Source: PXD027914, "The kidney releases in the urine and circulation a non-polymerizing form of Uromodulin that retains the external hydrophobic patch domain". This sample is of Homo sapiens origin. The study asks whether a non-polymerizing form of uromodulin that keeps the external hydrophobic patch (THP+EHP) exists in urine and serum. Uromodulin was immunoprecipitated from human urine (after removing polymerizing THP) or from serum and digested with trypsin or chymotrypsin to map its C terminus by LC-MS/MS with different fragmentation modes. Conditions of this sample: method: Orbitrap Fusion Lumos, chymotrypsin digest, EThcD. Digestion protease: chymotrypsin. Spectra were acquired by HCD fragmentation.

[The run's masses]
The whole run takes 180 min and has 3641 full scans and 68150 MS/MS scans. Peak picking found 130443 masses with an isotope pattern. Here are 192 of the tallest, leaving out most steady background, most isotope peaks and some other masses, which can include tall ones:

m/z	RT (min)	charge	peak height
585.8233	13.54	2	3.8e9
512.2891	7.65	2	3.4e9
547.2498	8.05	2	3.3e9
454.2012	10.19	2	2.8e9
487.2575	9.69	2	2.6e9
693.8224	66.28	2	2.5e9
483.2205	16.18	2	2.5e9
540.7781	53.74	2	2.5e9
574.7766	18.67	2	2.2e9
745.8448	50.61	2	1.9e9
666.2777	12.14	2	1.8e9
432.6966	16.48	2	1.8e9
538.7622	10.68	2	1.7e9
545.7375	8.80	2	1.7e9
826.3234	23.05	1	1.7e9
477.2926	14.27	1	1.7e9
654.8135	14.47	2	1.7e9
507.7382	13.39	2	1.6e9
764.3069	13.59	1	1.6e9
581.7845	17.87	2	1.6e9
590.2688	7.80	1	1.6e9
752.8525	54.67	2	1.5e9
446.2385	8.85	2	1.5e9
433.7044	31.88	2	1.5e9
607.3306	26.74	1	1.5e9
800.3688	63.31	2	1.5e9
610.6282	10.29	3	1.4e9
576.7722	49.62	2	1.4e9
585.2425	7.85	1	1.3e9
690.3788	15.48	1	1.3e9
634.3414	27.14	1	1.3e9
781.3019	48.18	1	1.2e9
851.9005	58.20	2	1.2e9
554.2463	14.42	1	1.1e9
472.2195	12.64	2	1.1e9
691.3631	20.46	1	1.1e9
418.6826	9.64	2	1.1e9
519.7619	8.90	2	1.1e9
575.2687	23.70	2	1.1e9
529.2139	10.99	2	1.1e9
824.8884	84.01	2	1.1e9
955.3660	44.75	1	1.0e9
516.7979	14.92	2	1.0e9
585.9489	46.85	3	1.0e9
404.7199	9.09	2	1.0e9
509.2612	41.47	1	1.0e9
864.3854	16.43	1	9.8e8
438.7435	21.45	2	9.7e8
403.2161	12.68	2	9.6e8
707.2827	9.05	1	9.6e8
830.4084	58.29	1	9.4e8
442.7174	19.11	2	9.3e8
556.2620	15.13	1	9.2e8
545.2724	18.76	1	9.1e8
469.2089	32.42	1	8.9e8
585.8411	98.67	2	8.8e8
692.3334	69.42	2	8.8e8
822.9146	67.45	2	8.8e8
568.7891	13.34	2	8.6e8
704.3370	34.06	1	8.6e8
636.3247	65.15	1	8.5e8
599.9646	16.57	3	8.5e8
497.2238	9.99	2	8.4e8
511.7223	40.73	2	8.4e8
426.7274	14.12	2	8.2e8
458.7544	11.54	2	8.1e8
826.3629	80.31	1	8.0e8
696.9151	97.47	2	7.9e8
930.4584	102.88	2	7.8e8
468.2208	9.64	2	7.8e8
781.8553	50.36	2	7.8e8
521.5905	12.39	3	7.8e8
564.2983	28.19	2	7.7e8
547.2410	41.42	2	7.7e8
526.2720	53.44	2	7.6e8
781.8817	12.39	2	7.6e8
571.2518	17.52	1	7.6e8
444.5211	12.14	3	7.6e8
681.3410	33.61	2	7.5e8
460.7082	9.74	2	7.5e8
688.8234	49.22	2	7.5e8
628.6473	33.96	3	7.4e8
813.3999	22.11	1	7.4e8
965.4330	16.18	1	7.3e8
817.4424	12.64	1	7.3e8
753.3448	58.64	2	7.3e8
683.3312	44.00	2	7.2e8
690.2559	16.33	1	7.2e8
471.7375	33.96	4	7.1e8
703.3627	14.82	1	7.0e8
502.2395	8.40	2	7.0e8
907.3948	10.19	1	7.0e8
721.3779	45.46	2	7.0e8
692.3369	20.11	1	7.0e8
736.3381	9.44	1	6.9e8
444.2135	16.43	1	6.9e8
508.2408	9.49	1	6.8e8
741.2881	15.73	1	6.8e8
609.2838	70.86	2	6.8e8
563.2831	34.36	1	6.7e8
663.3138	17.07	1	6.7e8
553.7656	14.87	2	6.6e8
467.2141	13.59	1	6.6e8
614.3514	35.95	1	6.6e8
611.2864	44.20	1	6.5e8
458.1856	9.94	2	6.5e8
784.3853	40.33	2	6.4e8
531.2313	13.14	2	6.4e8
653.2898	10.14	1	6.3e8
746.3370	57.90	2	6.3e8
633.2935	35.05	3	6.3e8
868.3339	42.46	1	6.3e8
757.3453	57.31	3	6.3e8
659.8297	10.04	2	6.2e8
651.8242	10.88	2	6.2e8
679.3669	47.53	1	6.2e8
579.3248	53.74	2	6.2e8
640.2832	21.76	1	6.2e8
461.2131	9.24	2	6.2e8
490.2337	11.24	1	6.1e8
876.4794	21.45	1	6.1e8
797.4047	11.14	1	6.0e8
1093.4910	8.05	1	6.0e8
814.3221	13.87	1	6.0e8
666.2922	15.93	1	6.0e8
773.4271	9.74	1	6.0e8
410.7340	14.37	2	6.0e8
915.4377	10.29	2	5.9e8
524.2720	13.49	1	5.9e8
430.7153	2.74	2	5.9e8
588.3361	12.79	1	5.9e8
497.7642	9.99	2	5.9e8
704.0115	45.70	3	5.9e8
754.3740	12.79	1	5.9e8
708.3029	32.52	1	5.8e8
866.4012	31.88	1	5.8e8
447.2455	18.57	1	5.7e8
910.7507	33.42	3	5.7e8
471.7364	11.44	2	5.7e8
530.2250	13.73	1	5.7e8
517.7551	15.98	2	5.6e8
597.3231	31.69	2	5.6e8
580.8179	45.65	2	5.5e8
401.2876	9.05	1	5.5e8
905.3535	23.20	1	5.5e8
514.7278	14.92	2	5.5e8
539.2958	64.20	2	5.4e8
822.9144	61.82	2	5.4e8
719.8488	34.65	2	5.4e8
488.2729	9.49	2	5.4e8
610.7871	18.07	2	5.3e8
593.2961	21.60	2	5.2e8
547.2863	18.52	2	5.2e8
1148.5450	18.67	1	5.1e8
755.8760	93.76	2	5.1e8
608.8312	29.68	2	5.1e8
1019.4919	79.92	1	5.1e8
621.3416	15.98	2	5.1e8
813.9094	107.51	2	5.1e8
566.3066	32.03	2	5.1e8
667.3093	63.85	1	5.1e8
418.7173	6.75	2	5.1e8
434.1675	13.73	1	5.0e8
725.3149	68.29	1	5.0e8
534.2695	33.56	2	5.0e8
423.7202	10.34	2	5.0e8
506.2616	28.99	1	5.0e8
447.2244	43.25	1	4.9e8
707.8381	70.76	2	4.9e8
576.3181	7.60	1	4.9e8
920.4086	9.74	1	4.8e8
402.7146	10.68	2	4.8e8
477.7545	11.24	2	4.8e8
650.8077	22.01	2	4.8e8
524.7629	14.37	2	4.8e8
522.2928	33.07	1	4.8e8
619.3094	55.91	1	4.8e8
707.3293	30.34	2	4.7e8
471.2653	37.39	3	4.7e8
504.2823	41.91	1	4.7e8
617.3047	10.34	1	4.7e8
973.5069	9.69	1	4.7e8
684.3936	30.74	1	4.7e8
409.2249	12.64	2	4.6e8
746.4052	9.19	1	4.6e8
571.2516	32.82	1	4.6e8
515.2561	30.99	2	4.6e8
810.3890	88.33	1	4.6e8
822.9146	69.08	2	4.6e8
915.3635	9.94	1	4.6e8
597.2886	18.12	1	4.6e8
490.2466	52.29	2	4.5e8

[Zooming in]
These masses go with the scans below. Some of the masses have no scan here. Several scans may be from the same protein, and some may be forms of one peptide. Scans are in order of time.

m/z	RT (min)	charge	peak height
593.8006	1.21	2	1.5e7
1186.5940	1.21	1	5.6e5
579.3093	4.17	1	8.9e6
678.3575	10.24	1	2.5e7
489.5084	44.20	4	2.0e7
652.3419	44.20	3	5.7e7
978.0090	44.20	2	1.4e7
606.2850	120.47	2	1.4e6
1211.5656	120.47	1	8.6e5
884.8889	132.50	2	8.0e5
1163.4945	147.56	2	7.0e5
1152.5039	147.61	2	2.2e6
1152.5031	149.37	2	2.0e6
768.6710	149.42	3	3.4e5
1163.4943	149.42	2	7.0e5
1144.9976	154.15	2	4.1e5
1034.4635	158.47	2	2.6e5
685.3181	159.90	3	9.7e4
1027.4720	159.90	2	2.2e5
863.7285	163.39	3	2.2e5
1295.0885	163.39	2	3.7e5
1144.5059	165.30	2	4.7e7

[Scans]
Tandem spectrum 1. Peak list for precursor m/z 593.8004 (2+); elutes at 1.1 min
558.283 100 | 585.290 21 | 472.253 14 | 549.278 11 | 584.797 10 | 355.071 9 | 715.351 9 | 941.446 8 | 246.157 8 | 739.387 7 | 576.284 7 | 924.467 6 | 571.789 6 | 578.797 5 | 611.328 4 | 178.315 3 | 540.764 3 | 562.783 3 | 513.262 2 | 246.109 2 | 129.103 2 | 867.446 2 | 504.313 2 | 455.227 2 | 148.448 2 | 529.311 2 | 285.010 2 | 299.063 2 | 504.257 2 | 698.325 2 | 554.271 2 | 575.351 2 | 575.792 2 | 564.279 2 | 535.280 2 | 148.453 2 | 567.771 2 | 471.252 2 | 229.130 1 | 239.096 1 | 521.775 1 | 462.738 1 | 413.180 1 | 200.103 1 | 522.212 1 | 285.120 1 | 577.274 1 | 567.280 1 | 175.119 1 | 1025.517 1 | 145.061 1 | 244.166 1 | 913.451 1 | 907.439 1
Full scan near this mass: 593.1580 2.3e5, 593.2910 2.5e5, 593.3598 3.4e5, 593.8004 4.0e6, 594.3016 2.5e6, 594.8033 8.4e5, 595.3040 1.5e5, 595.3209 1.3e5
Fragment matches: 246.157 -> y2 +RA; 472.253 -> y4 +PE; 471.252 -> y8^2+; 521.775 -> y9^2+ +T; 145.061 -> b2 +SG; 246.109 -> b3 +T; 715.351 -> b7; 941.446 -> b9 +PE; 549.278 -> b10^2+ +R; 229.130 -> y2-NH3; 455.227 -> y4-NH3; 611.328 -> y5-NH3; 739.387 -> y6-NH3; 867.446 -> y7-NH3; 924.467 -> y8-NH3; 462.738 -> y8-NH3^2+; 1025.517 -> y9-NH3; 513.262 -> y9-NH3^2+; 285.120 -> b4-H2O; 413.180 -> b5-H2O; 698.325 -> b7-NH3; 540.764 -> b10-NH3^2+; 913.451 -> a9; 584.797 -> p-H2O^2+; 585.290 -> p-NH3^2+
Candidate: SGTGQQRPERA
Conf.: 0.99

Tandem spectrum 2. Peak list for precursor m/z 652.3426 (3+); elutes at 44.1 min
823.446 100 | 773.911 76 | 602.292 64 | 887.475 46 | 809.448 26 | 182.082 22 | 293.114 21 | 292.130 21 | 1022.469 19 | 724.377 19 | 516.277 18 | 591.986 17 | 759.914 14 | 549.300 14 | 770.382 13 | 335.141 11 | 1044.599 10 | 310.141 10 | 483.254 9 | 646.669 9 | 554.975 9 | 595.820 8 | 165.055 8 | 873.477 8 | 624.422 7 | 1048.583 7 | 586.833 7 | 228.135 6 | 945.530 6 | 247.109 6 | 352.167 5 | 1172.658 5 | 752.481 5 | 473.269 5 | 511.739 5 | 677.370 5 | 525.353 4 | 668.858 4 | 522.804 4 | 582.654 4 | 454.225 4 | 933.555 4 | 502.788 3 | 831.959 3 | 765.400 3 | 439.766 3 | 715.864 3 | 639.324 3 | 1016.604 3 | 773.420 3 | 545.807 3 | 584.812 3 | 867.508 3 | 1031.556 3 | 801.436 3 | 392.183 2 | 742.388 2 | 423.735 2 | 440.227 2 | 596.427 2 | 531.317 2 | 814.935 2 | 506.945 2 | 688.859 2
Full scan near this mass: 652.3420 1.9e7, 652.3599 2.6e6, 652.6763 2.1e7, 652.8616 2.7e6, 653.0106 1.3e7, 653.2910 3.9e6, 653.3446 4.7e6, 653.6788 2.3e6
Fragment matches: 182.082 -> y1 +Y; 310.141 -> y2 +Q; 933.555 -> y8; 1048.583 -> y9 +D; 677.370 -> y12^2+ +PAH; 602.292 -> b6; 770.382 -> b8 +PA; 454.225 -> b9^2+ +H; 1022.469 -> b10 +D; 511.739 -> b10^2+; 639.324 -> b12^2+ +VR; 688.859 -> b13^2+ +V; 724.377 -> b14^2+ +A; 773.911 -> b15^2+ +V; 823.446 -> b16^2+ +V; 887.475 -> b17^2+ +Q; 292.130 -> y2-H2O; 293.114 -> y2-NH3; 392.183 -> y3-NH3; 1031.556 -> y9-NH3; 516.277 -> y9-NH3^2+; 584.812 -> y10-NH3^2+; 668.858 -> y12-NH3^2+; 715.864 -> b14-NH3^2+; 765.400 -> b15-NH3^2+; 814.935 -> b16-NH3^2+; 742.388 -> a8; 646.669 -> p-NH3^3+; 228.135 -> int. VQ
Candidate: TAGRTDPAHDVRVAVVQY
Conf.: 0.99

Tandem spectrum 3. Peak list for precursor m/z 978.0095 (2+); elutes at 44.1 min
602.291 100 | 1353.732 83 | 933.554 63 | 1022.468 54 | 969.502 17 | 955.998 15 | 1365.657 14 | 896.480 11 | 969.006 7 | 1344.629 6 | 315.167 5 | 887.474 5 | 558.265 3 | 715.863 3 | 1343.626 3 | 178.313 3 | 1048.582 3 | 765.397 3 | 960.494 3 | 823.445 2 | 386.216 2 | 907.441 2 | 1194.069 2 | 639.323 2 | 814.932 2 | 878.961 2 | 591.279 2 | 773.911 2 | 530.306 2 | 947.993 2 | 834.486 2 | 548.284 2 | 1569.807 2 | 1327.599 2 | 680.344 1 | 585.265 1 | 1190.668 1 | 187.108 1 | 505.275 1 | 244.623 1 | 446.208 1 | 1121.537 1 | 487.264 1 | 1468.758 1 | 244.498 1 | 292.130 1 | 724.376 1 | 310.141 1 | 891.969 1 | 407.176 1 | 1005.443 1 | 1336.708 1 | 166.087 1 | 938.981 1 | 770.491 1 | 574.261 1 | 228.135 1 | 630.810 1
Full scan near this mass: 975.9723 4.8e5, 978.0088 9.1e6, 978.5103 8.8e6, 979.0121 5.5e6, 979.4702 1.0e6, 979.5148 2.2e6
The same neutral mass as scan 2, at another charge and at about the same time. Shared peaks include that scan's b12^2+, b14^2+, b15^2+, b16^2+, b17^2+, y2, y8 and y9.
Fragment matches: 310.141 -> y2 +QY; 834.486 -> y7; 933.554 -> y8 +V; 1048.582 -> y9 +D; 1353.732 -> y12 +PAH; 1468.758 -> y13 +D; 1569.807 -> y14 +T; 891.969 -> y16^2+ +GR; 386.216 -> b4; 487.264 -> b5 +T; 602.291 -> b6 +D; 907.441 -> b9 +PAH; 1022.468 -> b10 +D; 1121.537 -> b11 +V; 639.323 -> b12^2+ +R; 724.376 -> b14^2+ +VA; 773.911 -> b15^2+ +V; 823.445 -> b16^2+ +V; 887.474 -> b17^2+ +Q; 292.130 -> y2-H2O; 1336.708 -> y12-NH3; 585.265 -> b6-NH3; 1005.443 -> b10-NH3; 630.810 -> b12-NH3^2+; 680.344 -> b13-NH3^2+; 715.863 -> b14-NH3^2+; 765.397 -> b15-NH3^2+; 814.932 -> b16-NH3^2+; 878.961 -> b17-NH3^2+; 969.006 -> p-H2O^2+; 969.502 -> p-NH3^2+; 228.135 -> int. VQ
Candidate: TAGRTDPAHDVRVAVVQY
Conf.: 0.99

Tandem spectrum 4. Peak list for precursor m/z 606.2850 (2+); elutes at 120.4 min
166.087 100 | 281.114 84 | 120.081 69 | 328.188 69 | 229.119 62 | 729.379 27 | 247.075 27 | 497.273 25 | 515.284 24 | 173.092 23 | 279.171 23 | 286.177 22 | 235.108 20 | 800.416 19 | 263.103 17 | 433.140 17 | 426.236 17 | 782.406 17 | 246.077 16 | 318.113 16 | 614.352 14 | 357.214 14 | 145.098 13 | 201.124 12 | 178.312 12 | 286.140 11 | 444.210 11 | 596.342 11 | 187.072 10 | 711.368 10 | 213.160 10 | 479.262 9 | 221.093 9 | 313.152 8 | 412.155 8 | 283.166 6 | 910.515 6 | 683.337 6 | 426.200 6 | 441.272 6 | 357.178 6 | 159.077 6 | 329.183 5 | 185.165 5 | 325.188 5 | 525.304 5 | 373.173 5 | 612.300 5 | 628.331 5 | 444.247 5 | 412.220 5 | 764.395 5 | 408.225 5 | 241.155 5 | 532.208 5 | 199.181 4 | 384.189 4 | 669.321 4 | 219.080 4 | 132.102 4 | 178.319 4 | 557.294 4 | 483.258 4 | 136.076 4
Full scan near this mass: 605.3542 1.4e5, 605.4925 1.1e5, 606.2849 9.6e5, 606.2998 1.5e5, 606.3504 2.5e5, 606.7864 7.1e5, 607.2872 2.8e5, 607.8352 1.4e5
Fragment matches: 166.087 -> y1 +F; 281.114 -> y2 +D; 412.155 -> y3 +M; 173.092 -> b2 +TA; 286.177 -> b3 +L; 357.214 -> b4 +A; 444.247 -> b5 +S; 515.284 -> b6 +A; 614.352 -> b7 +V; 729.379 -> b8 +D; 800.416 -> b9 +A; 263.103 -> y2-H2O; 426.236 -> b5-H2O; 497.273 -> b6-H2O; 596.342 -> b7-H2O; 711.368 -> b8-H2O; 782.406 -> b9-H2O; 145.098 -> a2; 159.077 -> int. AS; 187.072 -> int. DA; 219.080 -> int. MD-CO; 247.075 -> int. MD; 286.140 -> int. AVD; 318.113 -> int. DAM; 329.183 -> int. ASAV; 357.178 -> int. AVDA; 373.173 -> int. SAVD; 433.140 -> int. DAMD; 120.081 -> imm(F)
Candidate: TALASAVDAMDF
Conf.: 0.99

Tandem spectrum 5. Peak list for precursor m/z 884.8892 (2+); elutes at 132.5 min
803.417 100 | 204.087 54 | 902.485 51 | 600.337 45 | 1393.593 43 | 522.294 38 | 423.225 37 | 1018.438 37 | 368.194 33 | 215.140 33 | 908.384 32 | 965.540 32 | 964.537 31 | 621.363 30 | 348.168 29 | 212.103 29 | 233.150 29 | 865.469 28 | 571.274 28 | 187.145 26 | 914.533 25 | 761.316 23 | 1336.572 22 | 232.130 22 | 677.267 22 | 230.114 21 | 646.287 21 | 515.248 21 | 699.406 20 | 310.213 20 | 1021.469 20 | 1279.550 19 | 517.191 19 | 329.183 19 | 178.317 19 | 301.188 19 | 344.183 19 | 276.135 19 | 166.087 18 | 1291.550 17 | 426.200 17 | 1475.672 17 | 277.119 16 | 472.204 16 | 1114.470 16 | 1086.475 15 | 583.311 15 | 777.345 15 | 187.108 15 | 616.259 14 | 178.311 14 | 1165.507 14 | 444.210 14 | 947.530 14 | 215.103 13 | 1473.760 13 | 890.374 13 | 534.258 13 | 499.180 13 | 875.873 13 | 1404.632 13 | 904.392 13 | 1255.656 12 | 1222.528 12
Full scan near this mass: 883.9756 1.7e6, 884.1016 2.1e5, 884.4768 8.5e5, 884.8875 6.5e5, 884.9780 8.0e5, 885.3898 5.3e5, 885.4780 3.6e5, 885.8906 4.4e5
Fragment matches: 232.130 -> y2 +VN; 230.114 -> b3 +ASA; 329.183 -> b4 +V; 444.210 -> b5 +D; 515.248 -> b6 +A; 646.287 -> b7 +M; 761.316 -> b8 +D; 908.384 -> b9 +F; 1021.469 -> b10 +I; 215.103 -> y2-NH3; 616.259 -> y6-H2O; 212.103 -> b3-H2O; 426.200 -> b5-H2O; 890.374 -> b9-H2O; 301.188 -> a4
Candidate: ASAVDAMDFINDATDVN
Conf.: 0.99

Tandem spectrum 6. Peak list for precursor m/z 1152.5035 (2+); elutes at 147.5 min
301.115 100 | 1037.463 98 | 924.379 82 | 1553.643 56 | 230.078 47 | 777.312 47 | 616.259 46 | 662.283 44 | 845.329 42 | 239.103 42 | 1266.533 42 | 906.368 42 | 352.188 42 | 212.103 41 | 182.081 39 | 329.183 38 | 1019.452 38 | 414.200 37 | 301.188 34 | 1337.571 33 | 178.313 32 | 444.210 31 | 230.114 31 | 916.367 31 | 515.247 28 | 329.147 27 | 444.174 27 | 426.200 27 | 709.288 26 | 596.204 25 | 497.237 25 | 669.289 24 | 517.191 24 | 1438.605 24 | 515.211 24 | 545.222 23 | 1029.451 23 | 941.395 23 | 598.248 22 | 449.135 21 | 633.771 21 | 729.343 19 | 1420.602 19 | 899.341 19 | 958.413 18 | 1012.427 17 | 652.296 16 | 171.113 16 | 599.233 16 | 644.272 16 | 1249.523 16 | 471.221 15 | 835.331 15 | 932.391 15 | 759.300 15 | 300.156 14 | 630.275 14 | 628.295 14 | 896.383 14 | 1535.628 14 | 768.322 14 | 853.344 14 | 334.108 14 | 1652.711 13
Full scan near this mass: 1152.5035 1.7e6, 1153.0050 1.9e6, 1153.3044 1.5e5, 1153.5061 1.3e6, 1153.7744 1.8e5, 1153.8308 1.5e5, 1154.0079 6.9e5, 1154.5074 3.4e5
Relative to scan 5, the neutral mass is about 535.23 Da heavier. Shared peaks include that scan's b3, b4, b5 and b6.
Fragment matches: 182.081 -> y1 +Y; 239.103 -> y2 +G; 352.188 -> y3 +L; 652.296 -> y6 +NDA; 230.114 -> b3 +ASA; 329.183 -> b4 +V; 444.210 -> b5 +D; 515.247 -> b6 +A; 662.283 -> b7 +M(ox); 777.312 -> b8 +D; 924.379 -> b9 +F; 1037.463 -> b10 +I; 1266.533 -> b12 +ND; 1337.571 -> b13 +A; 1553.643 -> b15 +TD; 1652.711 -> b16 +V; 212.103 -> b3-H2O; 426.200 -> b5-H2O; 497.237 -> b6-H2O; 644.272 -> b7-H2O; 759.300 -> b8-H2O; 906.368 -> b9-H2O; 1019.452 -> b10-H2O; 1420.602 -> b14-H2O; 1535.628 -> b15-H2O; 301.188 -> a4; 896.383 -> a9; 171.113 -> int. AV; 230.078 -> int. ND; 300.156 -> int. DAL; 301.115 -> int. NDA; 329.147 -> int. DVN; 334.108 -> int. DAM(ox); 414.200 -> int. INDA; 444.174 -> int. DVND; 449.135 -> int. DAM(ox)D
Candidate: ASAVDAM(ox)DFINDATDVNDALGY
Conf.: 0.99

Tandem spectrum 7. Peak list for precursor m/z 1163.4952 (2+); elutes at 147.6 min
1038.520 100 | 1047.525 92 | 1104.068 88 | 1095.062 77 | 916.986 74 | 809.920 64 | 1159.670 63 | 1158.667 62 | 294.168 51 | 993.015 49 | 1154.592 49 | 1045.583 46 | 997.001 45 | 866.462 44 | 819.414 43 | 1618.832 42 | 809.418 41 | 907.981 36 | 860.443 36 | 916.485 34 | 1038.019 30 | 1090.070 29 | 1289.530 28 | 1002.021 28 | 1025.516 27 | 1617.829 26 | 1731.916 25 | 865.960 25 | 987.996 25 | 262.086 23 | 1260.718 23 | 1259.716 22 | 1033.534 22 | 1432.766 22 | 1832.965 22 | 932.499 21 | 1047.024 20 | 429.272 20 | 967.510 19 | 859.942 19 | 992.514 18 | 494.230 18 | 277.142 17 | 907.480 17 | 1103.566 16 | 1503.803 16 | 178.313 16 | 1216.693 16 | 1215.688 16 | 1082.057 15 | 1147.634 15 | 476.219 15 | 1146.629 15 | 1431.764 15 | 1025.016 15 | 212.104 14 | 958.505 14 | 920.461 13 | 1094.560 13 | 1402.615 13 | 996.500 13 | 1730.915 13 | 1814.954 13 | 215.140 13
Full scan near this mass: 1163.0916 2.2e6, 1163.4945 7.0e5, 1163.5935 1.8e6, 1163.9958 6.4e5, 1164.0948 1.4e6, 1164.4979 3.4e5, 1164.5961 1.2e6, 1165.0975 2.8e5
Fragment matches: 1289.530 -> y12; 1402.615 -> y13 +I; 212.104 -> b3-H2O
Candidate: ASAVDAM(ox)DFINDATDVNDALGY with a sodium ion in place of a proton (+21.982 Da); the site is not settled
Conf.: 0.40

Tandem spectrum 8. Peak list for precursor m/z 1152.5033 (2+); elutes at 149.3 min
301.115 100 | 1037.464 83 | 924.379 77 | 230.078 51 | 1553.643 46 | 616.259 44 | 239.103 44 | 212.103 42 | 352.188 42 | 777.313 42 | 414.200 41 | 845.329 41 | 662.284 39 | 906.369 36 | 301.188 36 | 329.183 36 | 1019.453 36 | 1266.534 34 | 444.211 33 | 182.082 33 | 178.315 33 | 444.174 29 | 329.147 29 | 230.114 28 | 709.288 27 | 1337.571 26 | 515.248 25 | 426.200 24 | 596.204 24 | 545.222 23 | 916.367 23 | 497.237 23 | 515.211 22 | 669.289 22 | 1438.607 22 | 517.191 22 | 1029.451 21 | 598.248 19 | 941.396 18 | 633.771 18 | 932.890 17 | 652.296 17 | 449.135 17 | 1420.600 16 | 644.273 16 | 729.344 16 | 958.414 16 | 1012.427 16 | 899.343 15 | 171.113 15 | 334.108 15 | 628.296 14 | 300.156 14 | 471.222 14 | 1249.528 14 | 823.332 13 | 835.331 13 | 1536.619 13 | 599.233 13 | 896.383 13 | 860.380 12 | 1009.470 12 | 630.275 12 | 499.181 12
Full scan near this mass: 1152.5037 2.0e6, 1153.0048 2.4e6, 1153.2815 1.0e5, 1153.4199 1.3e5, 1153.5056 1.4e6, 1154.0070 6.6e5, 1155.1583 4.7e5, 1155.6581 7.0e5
Same precursor as scan 6, but 2 min later. The peaks in common include scan 6's b10, b12, b13, b15, y1, y2, y3 and y6.
Fragment matches: 182.082 -> y1 +Y; 239.103 -> y2 +G; 352.188 -> y3 +L; 652.296 -> y6 +NDA; 230.114 -> b3 +ASA; 329.183 -> b4 +V; 444.211 -> b5 +D; 515.248 -> b6 +A; 662.284 -> b7 +M(ox); 777.313 -> b8 +D; 924.379 -> b9 +F; 1037.464 -> b10 +I; 1266.534 -> b12 +ND; 1337.571 -> b13 +A; 1438.607 -> b14 +T; 1553.643 -> b15 +D; 212.103 -> b3-H2O; 426.200 -> b5-H2O; 497.237 -> b6-H2O; 644.273 -> b7-H2O; 860.380 -> b9-CH4SO; 906.369 -> b9-H2O; 1019.453 -> b10-H2O; 1420.600 -> b14-H2O; 1536.619 -> b15-NH3; 301.188 -> a4; 896.383 -> a9; 1009.470 -> a10; 171.113 -> int. AV; 230.078 -> int. ND; 300.156 -> int. DAL; 301.115 -> int. NDA; 329.147 -> int. DVN; 334.108 -> int. DAM(ox); 414.200 -> int. INDA; 444.174 -> int. DVND; 449.135 -> int. DAM(ox)D
Candidate: ASAVDAM(ox)DFINDATDVNDALGY
Conf.: 0.99

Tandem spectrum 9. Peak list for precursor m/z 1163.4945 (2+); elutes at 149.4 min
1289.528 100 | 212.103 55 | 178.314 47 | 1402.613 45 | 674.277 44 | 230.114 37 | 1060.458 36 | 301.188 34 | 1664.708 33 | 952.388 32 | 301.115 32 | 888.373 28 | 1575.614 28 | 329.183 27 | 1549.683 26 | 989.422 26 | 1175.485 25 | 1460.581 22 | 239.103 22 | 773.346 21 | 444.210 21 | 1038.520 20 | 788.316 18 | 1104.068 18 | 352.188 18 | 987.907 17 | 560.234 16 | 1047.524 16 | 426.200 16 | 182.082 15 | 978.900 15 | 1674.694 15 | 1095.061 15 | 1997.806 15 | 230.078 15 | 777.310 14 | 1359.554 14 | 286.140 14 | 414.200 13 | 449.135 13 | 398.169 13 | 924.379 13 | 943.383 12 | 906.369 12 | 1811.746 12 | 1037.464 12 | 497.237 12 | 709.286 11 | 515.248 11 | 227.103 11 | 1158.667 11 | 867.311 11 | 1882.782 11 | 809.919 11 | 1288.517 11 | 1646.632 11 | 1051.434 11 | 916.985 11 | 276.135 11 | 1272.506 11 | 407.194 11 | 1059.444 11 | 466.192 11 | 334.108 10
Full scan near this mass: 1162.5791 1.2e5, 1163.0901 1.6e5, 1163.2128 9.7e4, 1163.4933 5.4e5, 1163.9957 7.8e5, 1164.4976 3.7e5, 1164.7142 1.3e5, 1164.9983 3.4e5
Compared with scan 6, this peptide measures about 21.98 Da heavier. Shared peaks include that scan's b5, b6, b8, b9, b10, y1, y2 and y3. Shifted by that mass: scan 6's y6 to 674.277.
Fragment matches: 182.082 -> y1 +Y; 239.103 -> y2 +G; 352.188 -> y3 +L; 560.234 -> y5 +D(na)A; 674.277 -> y6 +N; 773.346 -> y7 +V; 888.373 -> y8 +D; 989.422 -> y9 +T; 1060.458 -> y10 +A; 1175.485 -> y11 +D; 1289.528 -> y12 +N; 1402.613 -> y13 +I; 1549.683 -> y14 +F; 1664.708 -> y15 +D; 1811.746 -> y16 +M(ox); 1882.782 -> y17 +A; 1997.806 -> y18 +D; 230.114 -> b3 +ASA; 329.183 -> b4 +V; 444.210 -> b5 +D; 515.248 -> b6 +A; 777.310 -> b8 +M(ox)D; 924.379 -> b9 +F; 1037.464 -> b10 +I; 1272.506 -> y12-NH3; 212.103 -> b3-H2O; 426.200 -> b5-H2O; 497.237 -> b6-H2O; 906.369 -> b9-H2O; 301.188 -> a4; 230.078 -> int. ND; 286.140 -> int. AVD; 301.115 -> int. NDA; 334.108 -> int. DAM(ox); 414.200 -> int. INDA; 449.135 -> int. DAM(ox)D
Candidate: ASAVDAM(ox)DFINDATDVNDALGY + a sodium ion in place of a proton (+21.982 Da) (site open)
Conf.: 0.90

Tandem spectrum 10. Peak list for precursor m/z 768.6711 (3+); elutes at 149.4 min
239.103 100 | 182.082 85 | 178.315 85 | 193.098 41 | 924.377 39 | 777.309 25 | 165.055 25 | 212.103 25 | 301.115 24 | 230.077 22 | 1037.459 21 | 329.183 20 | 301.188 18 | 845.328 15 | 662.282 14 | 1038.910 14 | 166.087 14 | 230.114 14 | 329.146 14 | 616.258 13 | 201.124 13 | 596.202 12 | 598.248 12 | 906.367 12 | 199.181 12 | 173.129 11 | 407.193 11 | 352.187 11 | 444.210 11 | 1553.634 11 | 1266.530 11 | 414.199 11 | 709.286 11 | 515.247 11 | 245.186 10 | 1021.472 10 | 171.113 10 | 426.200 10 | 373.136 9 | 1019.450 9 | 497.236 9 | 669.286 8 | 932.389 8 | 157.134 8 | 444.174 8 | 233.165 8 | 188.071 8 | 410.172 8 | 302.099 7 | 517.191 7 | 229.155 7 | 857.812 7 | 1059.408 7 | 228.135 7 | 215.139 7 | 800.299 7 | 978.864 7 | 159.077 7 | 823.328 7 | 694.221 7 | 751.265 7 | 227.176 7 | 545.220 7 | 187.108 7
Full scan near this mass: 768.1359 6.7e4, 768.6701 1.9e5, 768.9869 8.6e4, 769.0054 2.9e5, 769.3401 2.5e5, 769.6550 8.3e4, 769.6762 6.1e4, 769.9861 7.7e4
The same neutral mass as scan 8, at another charge and at about the same time. The peaks in common include that scan's b8, b9, b10, b12, b15, y1, y2 and y3.
Fragment matches: 182.082 -> y1 +Y; 239.103 -> y2 +G; 352.187 -> y3 +L; 159.077 -> b2 +AS; 230.114 -> b3 +A; 329.183 -> b4 +V; 444.210 -> b5 +D; 515.247 -> b6 +A; 662.282 -> b7 +M(ox); 777.309 -> b8 +D; 924.377 -> b9 +F; 1037.459 -> b10 +I; 1266.530 -> b12 +ND; 1553.634 -> b15 +ATD; 212.103 -> b3-H2O; 426.200 -> b5-H2O; 497.236 -> b6-H2O; 906.367 -> b9-H2O; 1019.450 -> b10-H2O; 301.188 -> a4; 171.113 -> int. AV; 228.135 -> int. IN; 230.077 -> int. ND; 301.115 -> int. NDA; 329.146 -> int. DVN; 414.199 -> int. INDA; 444.174 -> int. DVND
Candidate: ASAVDAM(ox)DFINDATDVNDALGY
Conf.: 0.99

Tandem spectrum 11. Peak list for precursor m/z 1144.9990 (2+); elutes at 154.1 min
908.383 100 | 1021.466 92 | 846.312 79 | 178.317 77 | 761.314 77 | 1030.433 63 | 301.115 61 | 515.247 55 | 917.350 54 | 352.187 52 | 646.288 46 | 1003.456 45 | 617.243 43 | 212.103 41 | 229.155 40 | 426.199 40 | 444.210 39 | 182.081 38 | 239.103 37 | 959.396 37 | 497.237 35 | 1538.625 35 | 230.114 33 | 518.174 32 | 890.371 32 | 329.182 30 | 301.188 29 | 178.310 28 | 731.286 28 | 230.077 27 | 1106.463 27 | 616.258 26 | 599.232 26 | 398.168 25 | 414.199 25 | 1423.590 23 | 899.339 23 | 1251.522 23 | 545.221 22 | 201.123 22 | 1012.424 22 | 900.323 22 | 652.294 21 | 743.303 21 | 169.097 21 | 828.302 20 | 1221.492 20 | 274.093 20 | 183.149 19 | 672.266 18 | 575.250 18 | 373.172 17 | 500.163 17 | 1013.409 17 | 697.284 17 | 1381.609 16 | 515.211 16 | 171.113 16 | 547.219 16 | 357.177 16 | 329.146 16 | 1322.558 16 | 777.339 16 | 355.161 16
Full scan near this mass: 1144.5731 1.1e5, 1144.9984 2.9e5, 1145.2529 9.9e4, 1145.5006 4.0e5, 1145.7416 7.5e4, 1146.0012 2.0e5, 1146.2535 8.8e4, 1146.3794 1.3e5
Against scan 10, this peptide measures about 15.01 Da lighter. Recurring here: that scan's b3, b4, b5, b6, y1, y2 and y3. Shifted by that mass: scan 10's b12 to 1251.522, b15 to 1538.625.
Fragment matches: 182.081 -> y1 +Y; 239.103 -> y2 +G; 352.187 -> y3 +L; 652.294 -> y6 +NDA; 1381.609 -> y13; 230.114 -> b3 +ASA; 329.182 -> b4 +V; 444.210 -> b5 +D; 515.247 -> b6 +A; 646.288 -> b7 +M; 761.314 -> b8 +D; 908.383 -> b9 +F; 1021.466 -> b10 +I; 1251.522 -> b12 +N(deam)D; 1322.558 -> b13 +A; 1538.625 -> b15 +TD; 212.103 -> b3-H2O; 426.199 -> b5-H2O; 497.237 -> b6-H2O; 743.303 -> b8-H2O; 890.371 -> b9-H2O; 1003.456 -> b10-H2O; 301.188 -> a4; 171.113 -> int. AV; 230.077 -> int. ND; 301.115 -> int. NDA; 329.146 -> int. DVN; 357.177 -> int. AVDA; 373.172 -> int. SAVD; 414.199 -> int. NDAL
Candidate: ASAVDAMDFIN(deam)DATDVNDALGY
Conf.: 0.95

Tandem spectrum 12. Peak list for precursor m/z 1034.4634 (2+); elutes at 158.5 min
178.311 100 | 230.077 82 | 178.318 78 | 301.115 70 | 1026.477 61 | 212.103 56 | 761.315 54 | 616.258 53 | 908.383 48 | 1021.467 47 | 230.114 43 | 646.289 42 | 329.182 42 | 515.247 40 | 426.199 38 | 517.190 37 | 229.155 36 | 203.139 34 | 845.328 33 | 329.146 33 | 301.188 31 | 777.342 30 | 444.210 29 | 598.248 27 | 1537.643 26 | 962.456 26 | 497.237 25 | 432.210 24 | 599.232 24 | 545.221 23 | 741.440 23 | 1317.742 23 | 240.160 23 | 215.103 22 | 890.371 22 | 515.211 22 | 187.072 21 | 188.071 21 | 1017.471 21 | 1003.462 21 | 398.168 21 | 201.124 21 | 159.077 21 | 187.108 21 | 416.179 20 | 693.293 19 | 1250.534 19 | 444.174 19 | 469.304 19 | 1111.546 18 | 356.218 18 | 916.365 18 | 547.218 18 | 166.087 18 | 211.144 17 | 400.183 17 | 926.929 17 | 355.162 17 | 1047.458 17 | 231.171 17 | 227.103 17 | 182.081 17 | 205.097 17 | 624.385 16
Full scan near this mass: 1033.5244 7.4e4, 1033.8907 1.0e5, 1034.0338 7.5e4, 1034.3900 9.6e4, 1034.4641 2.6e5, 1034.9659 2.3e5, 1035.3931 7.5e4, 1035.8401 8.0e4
Against scan 5, the neutral mass is about 299.15 Da heavier. Recurring here: that scan's b3, b4, b5, b6, b7, b8, b9 and b10.
Fragment matches: 203.139 -> y2 +AL; 432.210 -> y4 +ND; 1047.458 -> y10; 159.077 -> b2 +AS; 230.114 -> b3 +A; 329.182 -> b4 +V; 444.210 -> b5 +D; 515.247 -> b6 +A; 646.289 -> b7 +M; 761.315 -> b8 +D; 908.383 -> b9 +F; 1021.467 -> b10 +I; 1250.534 -> b12 +ND; 1537.643 -> b15 +ATD; 212.103 -> b3-H2O; 426.199 -> b5-H2O; 497.237 -> b6-H2O; 890.371 -> b9-H2O; 1003.462 -> b10-H2O; 301.188 -> a4; 301.115 -> int. NDA; 329.146 -> int. DVN; 400.183 -> int. VNDA; 444.174 -> int. DVND
Candidate: ASAVDAMDFINDATDVNDAL
Conf.: 0.99

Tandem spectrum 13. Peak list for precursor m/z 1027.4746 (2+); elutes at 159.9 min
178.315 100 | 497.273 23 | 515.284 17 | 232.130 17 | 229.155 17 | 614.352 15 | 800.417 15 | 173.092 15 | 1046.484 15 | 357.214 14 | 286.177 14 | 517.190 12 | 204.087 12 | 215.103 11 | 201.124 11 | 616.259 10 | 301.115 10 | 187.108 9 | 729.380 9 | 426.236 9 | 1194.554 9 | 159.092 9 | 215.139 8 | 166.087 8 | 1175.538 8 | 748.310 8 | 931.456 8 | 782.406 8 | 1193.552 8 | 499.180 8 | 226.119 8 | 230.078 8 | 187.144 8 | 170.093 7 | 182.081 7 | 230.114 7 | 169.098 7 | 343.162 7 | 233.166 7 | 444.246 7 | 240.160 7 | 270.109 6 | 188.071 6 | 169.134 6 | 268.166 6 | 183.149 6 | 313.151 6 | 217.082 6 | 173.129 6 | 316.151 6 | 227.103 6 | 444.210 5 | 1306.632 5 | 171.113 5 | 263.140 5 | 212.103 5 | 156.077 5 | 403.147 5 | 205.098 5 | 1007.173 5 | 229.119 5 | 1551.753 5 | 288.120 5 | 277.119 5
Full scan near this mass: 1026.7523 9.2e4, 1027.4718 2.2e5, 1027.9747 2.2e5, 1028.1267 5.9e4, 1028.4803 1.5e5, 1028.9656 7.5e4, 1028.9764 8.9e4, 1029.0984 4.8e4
Compared with scan 5, this peptide measures about 285.17 Da heavier. Recurring here: scan 5's y2. Shifted by that mass: that scan's b3 to 515.284 (b6 here), b4 to 614.352 (b7 here), b5 to 729.380 (b8 here), b6 to 800.417 (b9 here), b7 to 931.456 (b10 here).
Fragment matches: 232.130 -> y2 +VN; 748.310 -> y7; 173.092 -> b2 +TA; 286.177 -> b3 +L; 357.214 -> b4 +A; 444.246 -> b5 +S; 515.284 -> b6 +A; 614.352 -> b7 +V; 729.380 -> b8 +D; 800.417 -> b9 +A; 931.456 -> b10 +M; 1046.484 -> b11 +D; 1193.552 -> b12 +F; 1306.632 -> b13 +I; 215.103 -> y2-NH3; 616.259 -> y6-H2O; 268.166 -> b3-H2O; 426.236 -> b5-H2O; 497.273 -> b6-H2O; 782.406 -> b9-H2O; 1175.538 -> b12-H2O; 212.103 -> int. ASA-H2O; 230.114 -> int. ASA; 270.109 -> int. DAT-H2O; 288.120 -> int. DAT; 301.115 -> int. NDA; 316.151 -> int. TDV; 343.162 -> int. IND; 403.147 -> int. DATD; 1194.554 -> b12 isotope
Candidate: TALASAVDAMDFINDATDVN
Conf.: 0.99

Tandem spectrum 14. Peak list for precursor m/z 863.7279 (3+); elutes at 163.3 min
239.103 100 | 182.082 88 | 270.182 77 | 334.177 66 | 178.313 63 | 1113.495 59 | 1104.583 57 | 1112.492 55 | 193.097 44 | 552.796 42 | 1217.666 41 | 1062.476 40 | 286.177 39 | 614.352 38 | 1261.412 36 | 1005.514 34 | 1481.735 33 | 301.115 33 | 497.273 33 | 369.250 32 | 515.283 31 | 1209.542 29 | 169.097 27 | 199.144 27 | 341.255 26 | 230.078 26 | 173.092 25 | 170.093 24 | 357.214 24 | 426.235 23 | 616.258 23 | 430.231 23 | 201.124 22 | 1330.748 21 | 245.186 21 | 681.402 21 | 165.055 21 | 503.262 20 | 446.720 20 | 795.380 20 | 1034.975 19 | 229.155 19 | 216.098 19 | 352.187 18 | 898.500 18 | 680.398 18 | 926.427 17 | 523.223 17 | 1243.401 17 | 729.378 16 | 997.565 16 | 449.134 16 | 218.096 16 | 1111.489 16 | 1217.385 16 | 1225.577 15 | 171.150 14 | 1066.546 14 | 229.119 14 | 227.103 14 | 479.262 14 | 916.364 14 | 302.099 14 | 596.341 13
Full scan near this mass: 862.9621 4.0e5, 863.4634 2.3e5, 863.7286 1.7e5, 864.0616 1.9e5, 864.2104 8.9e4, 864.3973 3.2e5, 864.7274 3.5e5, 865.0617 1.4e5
Against scan 6, this peptide measures about 285.17 Da heavier. Shared peaks include scan 6's y1, y2 and y3. Shifted by that mass: that scan's b3 to 515.283 (b6 here), b4 to 614.352 (b7 here), b5 to 729.378 (b8 here), b8 to 1062.476 (b11 here), b9 to 1209.542 (b12 here).
Fragment matches: 182.082 -> y1 +Y; 239.103 -> y2 +G; 352.187 -> y3 +L; 173.092 -> b2 +TA; 286.177 -> b3 +L; 357.214 -> b4 +A; 515.283 -> b6 +SA; 614.352 -> b7 +V; 729.378 -> b8 +D; 1062.476 -> b11 +AM(ox)D; 1209.542 -> b12 +F; 334.177 -> y3-H2O; 426.235 -> b5-H2O; 497.273 -> b6-H2O; 596.341 -> b7-H2O; 301.115 -> int. NDA; 449.134 -> int. DAM(ox)D; 523.223 -> int. M(ox)DFI
Candidate: TALASAVDAM(ox)DFINDATDVNDALGY
Conf.: 0.90

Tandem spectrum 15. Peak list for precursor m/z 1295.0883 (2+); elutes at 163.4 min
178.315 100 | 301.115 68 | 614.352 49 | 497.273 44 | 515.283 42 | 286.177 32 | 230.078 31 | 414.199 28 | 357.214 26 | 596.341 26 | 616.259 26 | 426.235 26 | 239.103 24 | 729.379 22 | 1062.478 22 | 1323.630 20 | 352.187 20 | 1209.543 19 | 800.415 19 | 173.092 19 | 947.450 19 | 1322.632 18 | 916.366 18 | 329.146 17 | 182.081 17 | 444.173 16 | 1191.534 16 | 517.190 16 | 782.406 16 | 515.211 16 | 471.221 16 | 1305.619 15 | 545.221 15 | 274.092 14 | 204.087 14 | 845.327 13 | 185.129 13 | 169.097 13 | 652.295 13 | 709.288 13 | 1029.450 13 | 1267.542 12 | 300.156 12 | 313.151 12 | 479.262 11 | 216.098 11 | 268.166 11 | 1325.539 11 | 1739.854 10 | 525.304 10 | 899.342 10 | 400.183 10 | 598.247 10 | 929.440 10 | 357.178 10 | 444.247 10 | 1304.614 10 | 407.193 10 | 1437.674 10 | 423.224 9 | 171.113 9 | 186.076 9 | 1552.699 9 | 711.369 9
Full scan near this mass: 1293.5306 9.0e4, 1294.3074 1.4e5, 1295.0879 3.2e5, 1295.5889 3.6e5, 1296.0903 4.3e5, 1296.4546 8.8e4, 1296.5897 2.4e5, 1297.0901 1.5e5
The same neutral mass as scan 14, in a different charge state and at about the same time. The peaks in common include scan 14's b6, b7, b8, b11, b12, y1, y2 and y3.
Fragment matches: 182.081 -> y1 +Y; 239.103 -> y2 +G; 352.187 -> y3 +L; 423.224 -> y4 +A; 652.295 -> y6 +ND; 1267.542 -> y12; 173.092 -> b2 +TA; 286.177 -> b3 +L; 357.214 -> b4 +A; 444.247 -> b5 +S; 515.283 -> b6 +A; 614.352 -> b7 +V; 729.379 -> b8 +D; 800.415 -> b9 +A; 947.450 -> b10 +M(ox); 1062.478 -> b11 +D; 1209.543 -> b12 +F; 1322.632 -> b13 +I; 268.166 -> b3-H2O; 426.235 -> b5-H2O; 497.273 -> b6-H2O; 596.341 -> b7-H2O; 711.369 -> b8-H2O; 782.406 -> b9-H2O; 929.440 -> b10-H2O; 1191.534 -> b12-H2O; 1304.614 -> b13-H2O; 171.113 -> int. AV; 185.129 -> int. AL; 230.078 -> int. ND; 300.156 -> int. DAL; 301.115 -> int. NDA; 329.146 -> int. DVN; 357.178 -> int. AVDA; 400.183 -> int. VNDA; 414.199 -> int. INDA; 444.173 -> int. DVND; 1305.619 -> b13-H2O isotope; 1323.630 -> b13 isotope
Candidate: TALASAVDAM(ox)DFINDATDVNDALGY
Conf.: 0.99

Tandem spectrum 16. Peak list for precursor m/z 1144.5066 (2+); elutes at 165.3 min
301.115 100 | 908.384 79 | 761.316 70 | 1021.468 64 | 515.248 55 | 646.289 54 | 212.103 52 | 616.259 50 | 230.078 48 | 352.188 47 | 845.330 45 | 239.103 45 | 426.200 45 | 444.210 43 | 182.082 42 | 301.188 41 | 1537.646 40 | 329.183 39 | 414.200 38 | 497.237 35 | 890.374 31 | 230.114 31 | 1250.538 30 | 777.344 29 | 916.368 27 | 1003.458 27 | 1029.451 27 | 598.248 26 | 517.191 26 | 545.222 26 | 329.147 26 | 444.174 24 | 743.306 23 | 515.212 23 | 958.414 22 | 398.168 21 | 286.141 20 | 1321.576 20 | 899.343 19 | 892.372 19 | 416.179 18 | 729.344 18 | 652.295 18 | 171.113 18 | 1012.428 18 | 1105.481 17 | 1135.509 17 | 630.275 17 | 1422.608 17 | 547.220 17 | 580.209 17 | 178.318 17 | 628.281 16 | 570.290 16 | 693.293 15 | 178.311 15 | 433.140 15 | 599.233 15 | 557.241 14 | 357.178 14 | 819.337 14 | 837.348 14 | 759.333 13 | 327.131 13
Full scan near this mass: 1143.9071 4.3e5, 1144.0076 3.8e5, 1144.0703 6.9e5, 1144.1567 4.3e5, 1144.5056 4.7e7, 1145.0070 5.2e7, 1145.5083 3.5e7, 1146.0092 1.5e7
Against scan 11, this peptide measures about 0.98 Da lighter. The peaks in common include that scan's b7, b8, b9, b10, y1, y2, y3 and y6. Shifted by that mass: scan 11's b12 to 1250.538, b13 to 1321.576, b15 to 1537.646.
Fragment matches: 182.082 -> y1 +Y; 239.103 -> y2 +G; 352.188 -> y3 +L; 652.295 -> y6 +NDA; 230.114 -> b3 +ASA; 329.183 -> b4 +V; 444.210 -> b5 +D; 515.248 -> b6 +A; 646.289 -> b7 +M; 761.316 -> b8 +D; 908.384 -> b9 +F; 1021.468 -> b10 +I; 1135.509 -> b11 +N; 1250.538 -> b12 +D; 1321.576 -> b13 +A; 1537.646 -> b15 +TD; 212.103 -> b3-H2O; 426.200 -> b5-H2O; 497.237 -> b6-H2O; 628.281 -> b7-H2O; 743.306 -> b8-H2O; 890.374 -> b9-H2O; 1003.458 -> b10-H2O; 301.188 -> a4; 171.113 -> int. AV; 230.078 -> int. ND; 286.141 -> int. AVD; 301.115 -> int. NDA; 329.147 -> int. DVN; 357.178 -> int. AVDA; 414.200 -> int. INDA; 433.140 -> int. DAMD; 444.174 -> int. DVND
Candidate: ASAVDAMDFINDATDVNDALGY
Conf.: 0.99

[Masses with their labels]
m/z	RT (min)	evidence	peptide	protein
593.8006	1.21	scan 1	SGTGQQRPERA	COL6A1
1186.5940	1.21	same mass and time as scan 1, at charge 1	SGTGQQRPERA	COL6A1
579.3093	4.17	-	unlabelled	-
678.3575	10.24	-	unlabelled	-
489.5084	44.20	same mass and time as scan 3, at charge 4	TAGRTDPAHDVRVAVVQY	COL6A1
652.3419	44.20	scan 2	TAGRTDPAHDVRVAVVQY	COL6A1
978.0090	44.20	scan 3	TAGRTDPAHDVRVAVVQY	COL6A1
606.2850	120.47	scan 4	TALASAVDAMDF	COL6A1
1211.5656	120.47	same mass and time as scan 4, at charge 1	TALASAVDAMDF	COL6A1
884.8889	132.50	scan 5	ASAVDAMDFINDATDVN	COL6A1
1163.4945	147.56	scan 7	ASAVDAM(ox)DFINDATDVNDALGY plus a sodium ion in place of a proton (+21.982 Da), site not determined (only a guess)	COL6A1, if the peptide is right
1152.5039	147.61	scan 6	ASAVDAM(ox)DFINDATDVNDALGY	COL6A1
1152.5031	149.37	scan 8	ASAVDAM(ox)DFINDATDVNDALGY	COL6A1
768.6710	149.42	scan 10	ASAVDAM(ox)DFINDATDVNDALGY	COL6A1
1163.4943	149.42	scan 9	ASAVDAM(ox)DFINDATDVNDALGY and a sodium ion in place of a proton (+21.982 Da), position not fixed by the fragments	COL6A1
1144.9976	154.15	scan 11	ASAVDAMDFIN(deam)DATDVNDALGY	COL6A1
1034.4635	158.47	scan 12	ASAVDAMDFINDATDVNDAL	COL6A1
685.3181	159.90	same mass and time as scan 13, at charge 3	TALASAVDAMDFINDATDVN	COL6A1
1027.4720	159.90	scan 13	TALASAVDAMDFINDATDVN	COL6A1
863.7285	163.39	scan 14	TALASAVDAM(ox)DFINDATDVNDALGY	COL6A1
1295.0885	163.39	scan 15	TALASAVDAM(ox)DFINDATDVNDALGY	COL6A1
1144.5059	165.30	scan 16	ASAVDAMDFINDATDVNDALGY	COL6A1

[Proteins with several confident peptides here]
- Scans 1, 2, 3, 4, 5, 6, 8, 9, 10, 11, 12, 13, 14, 15 and 16: 8 peptides of Collagen alpha-1(VI) chain (COL6A1, P12109). These scans cover residues 861-889 and 898-922 of its 1028 residues. Scan 7 may belong here too.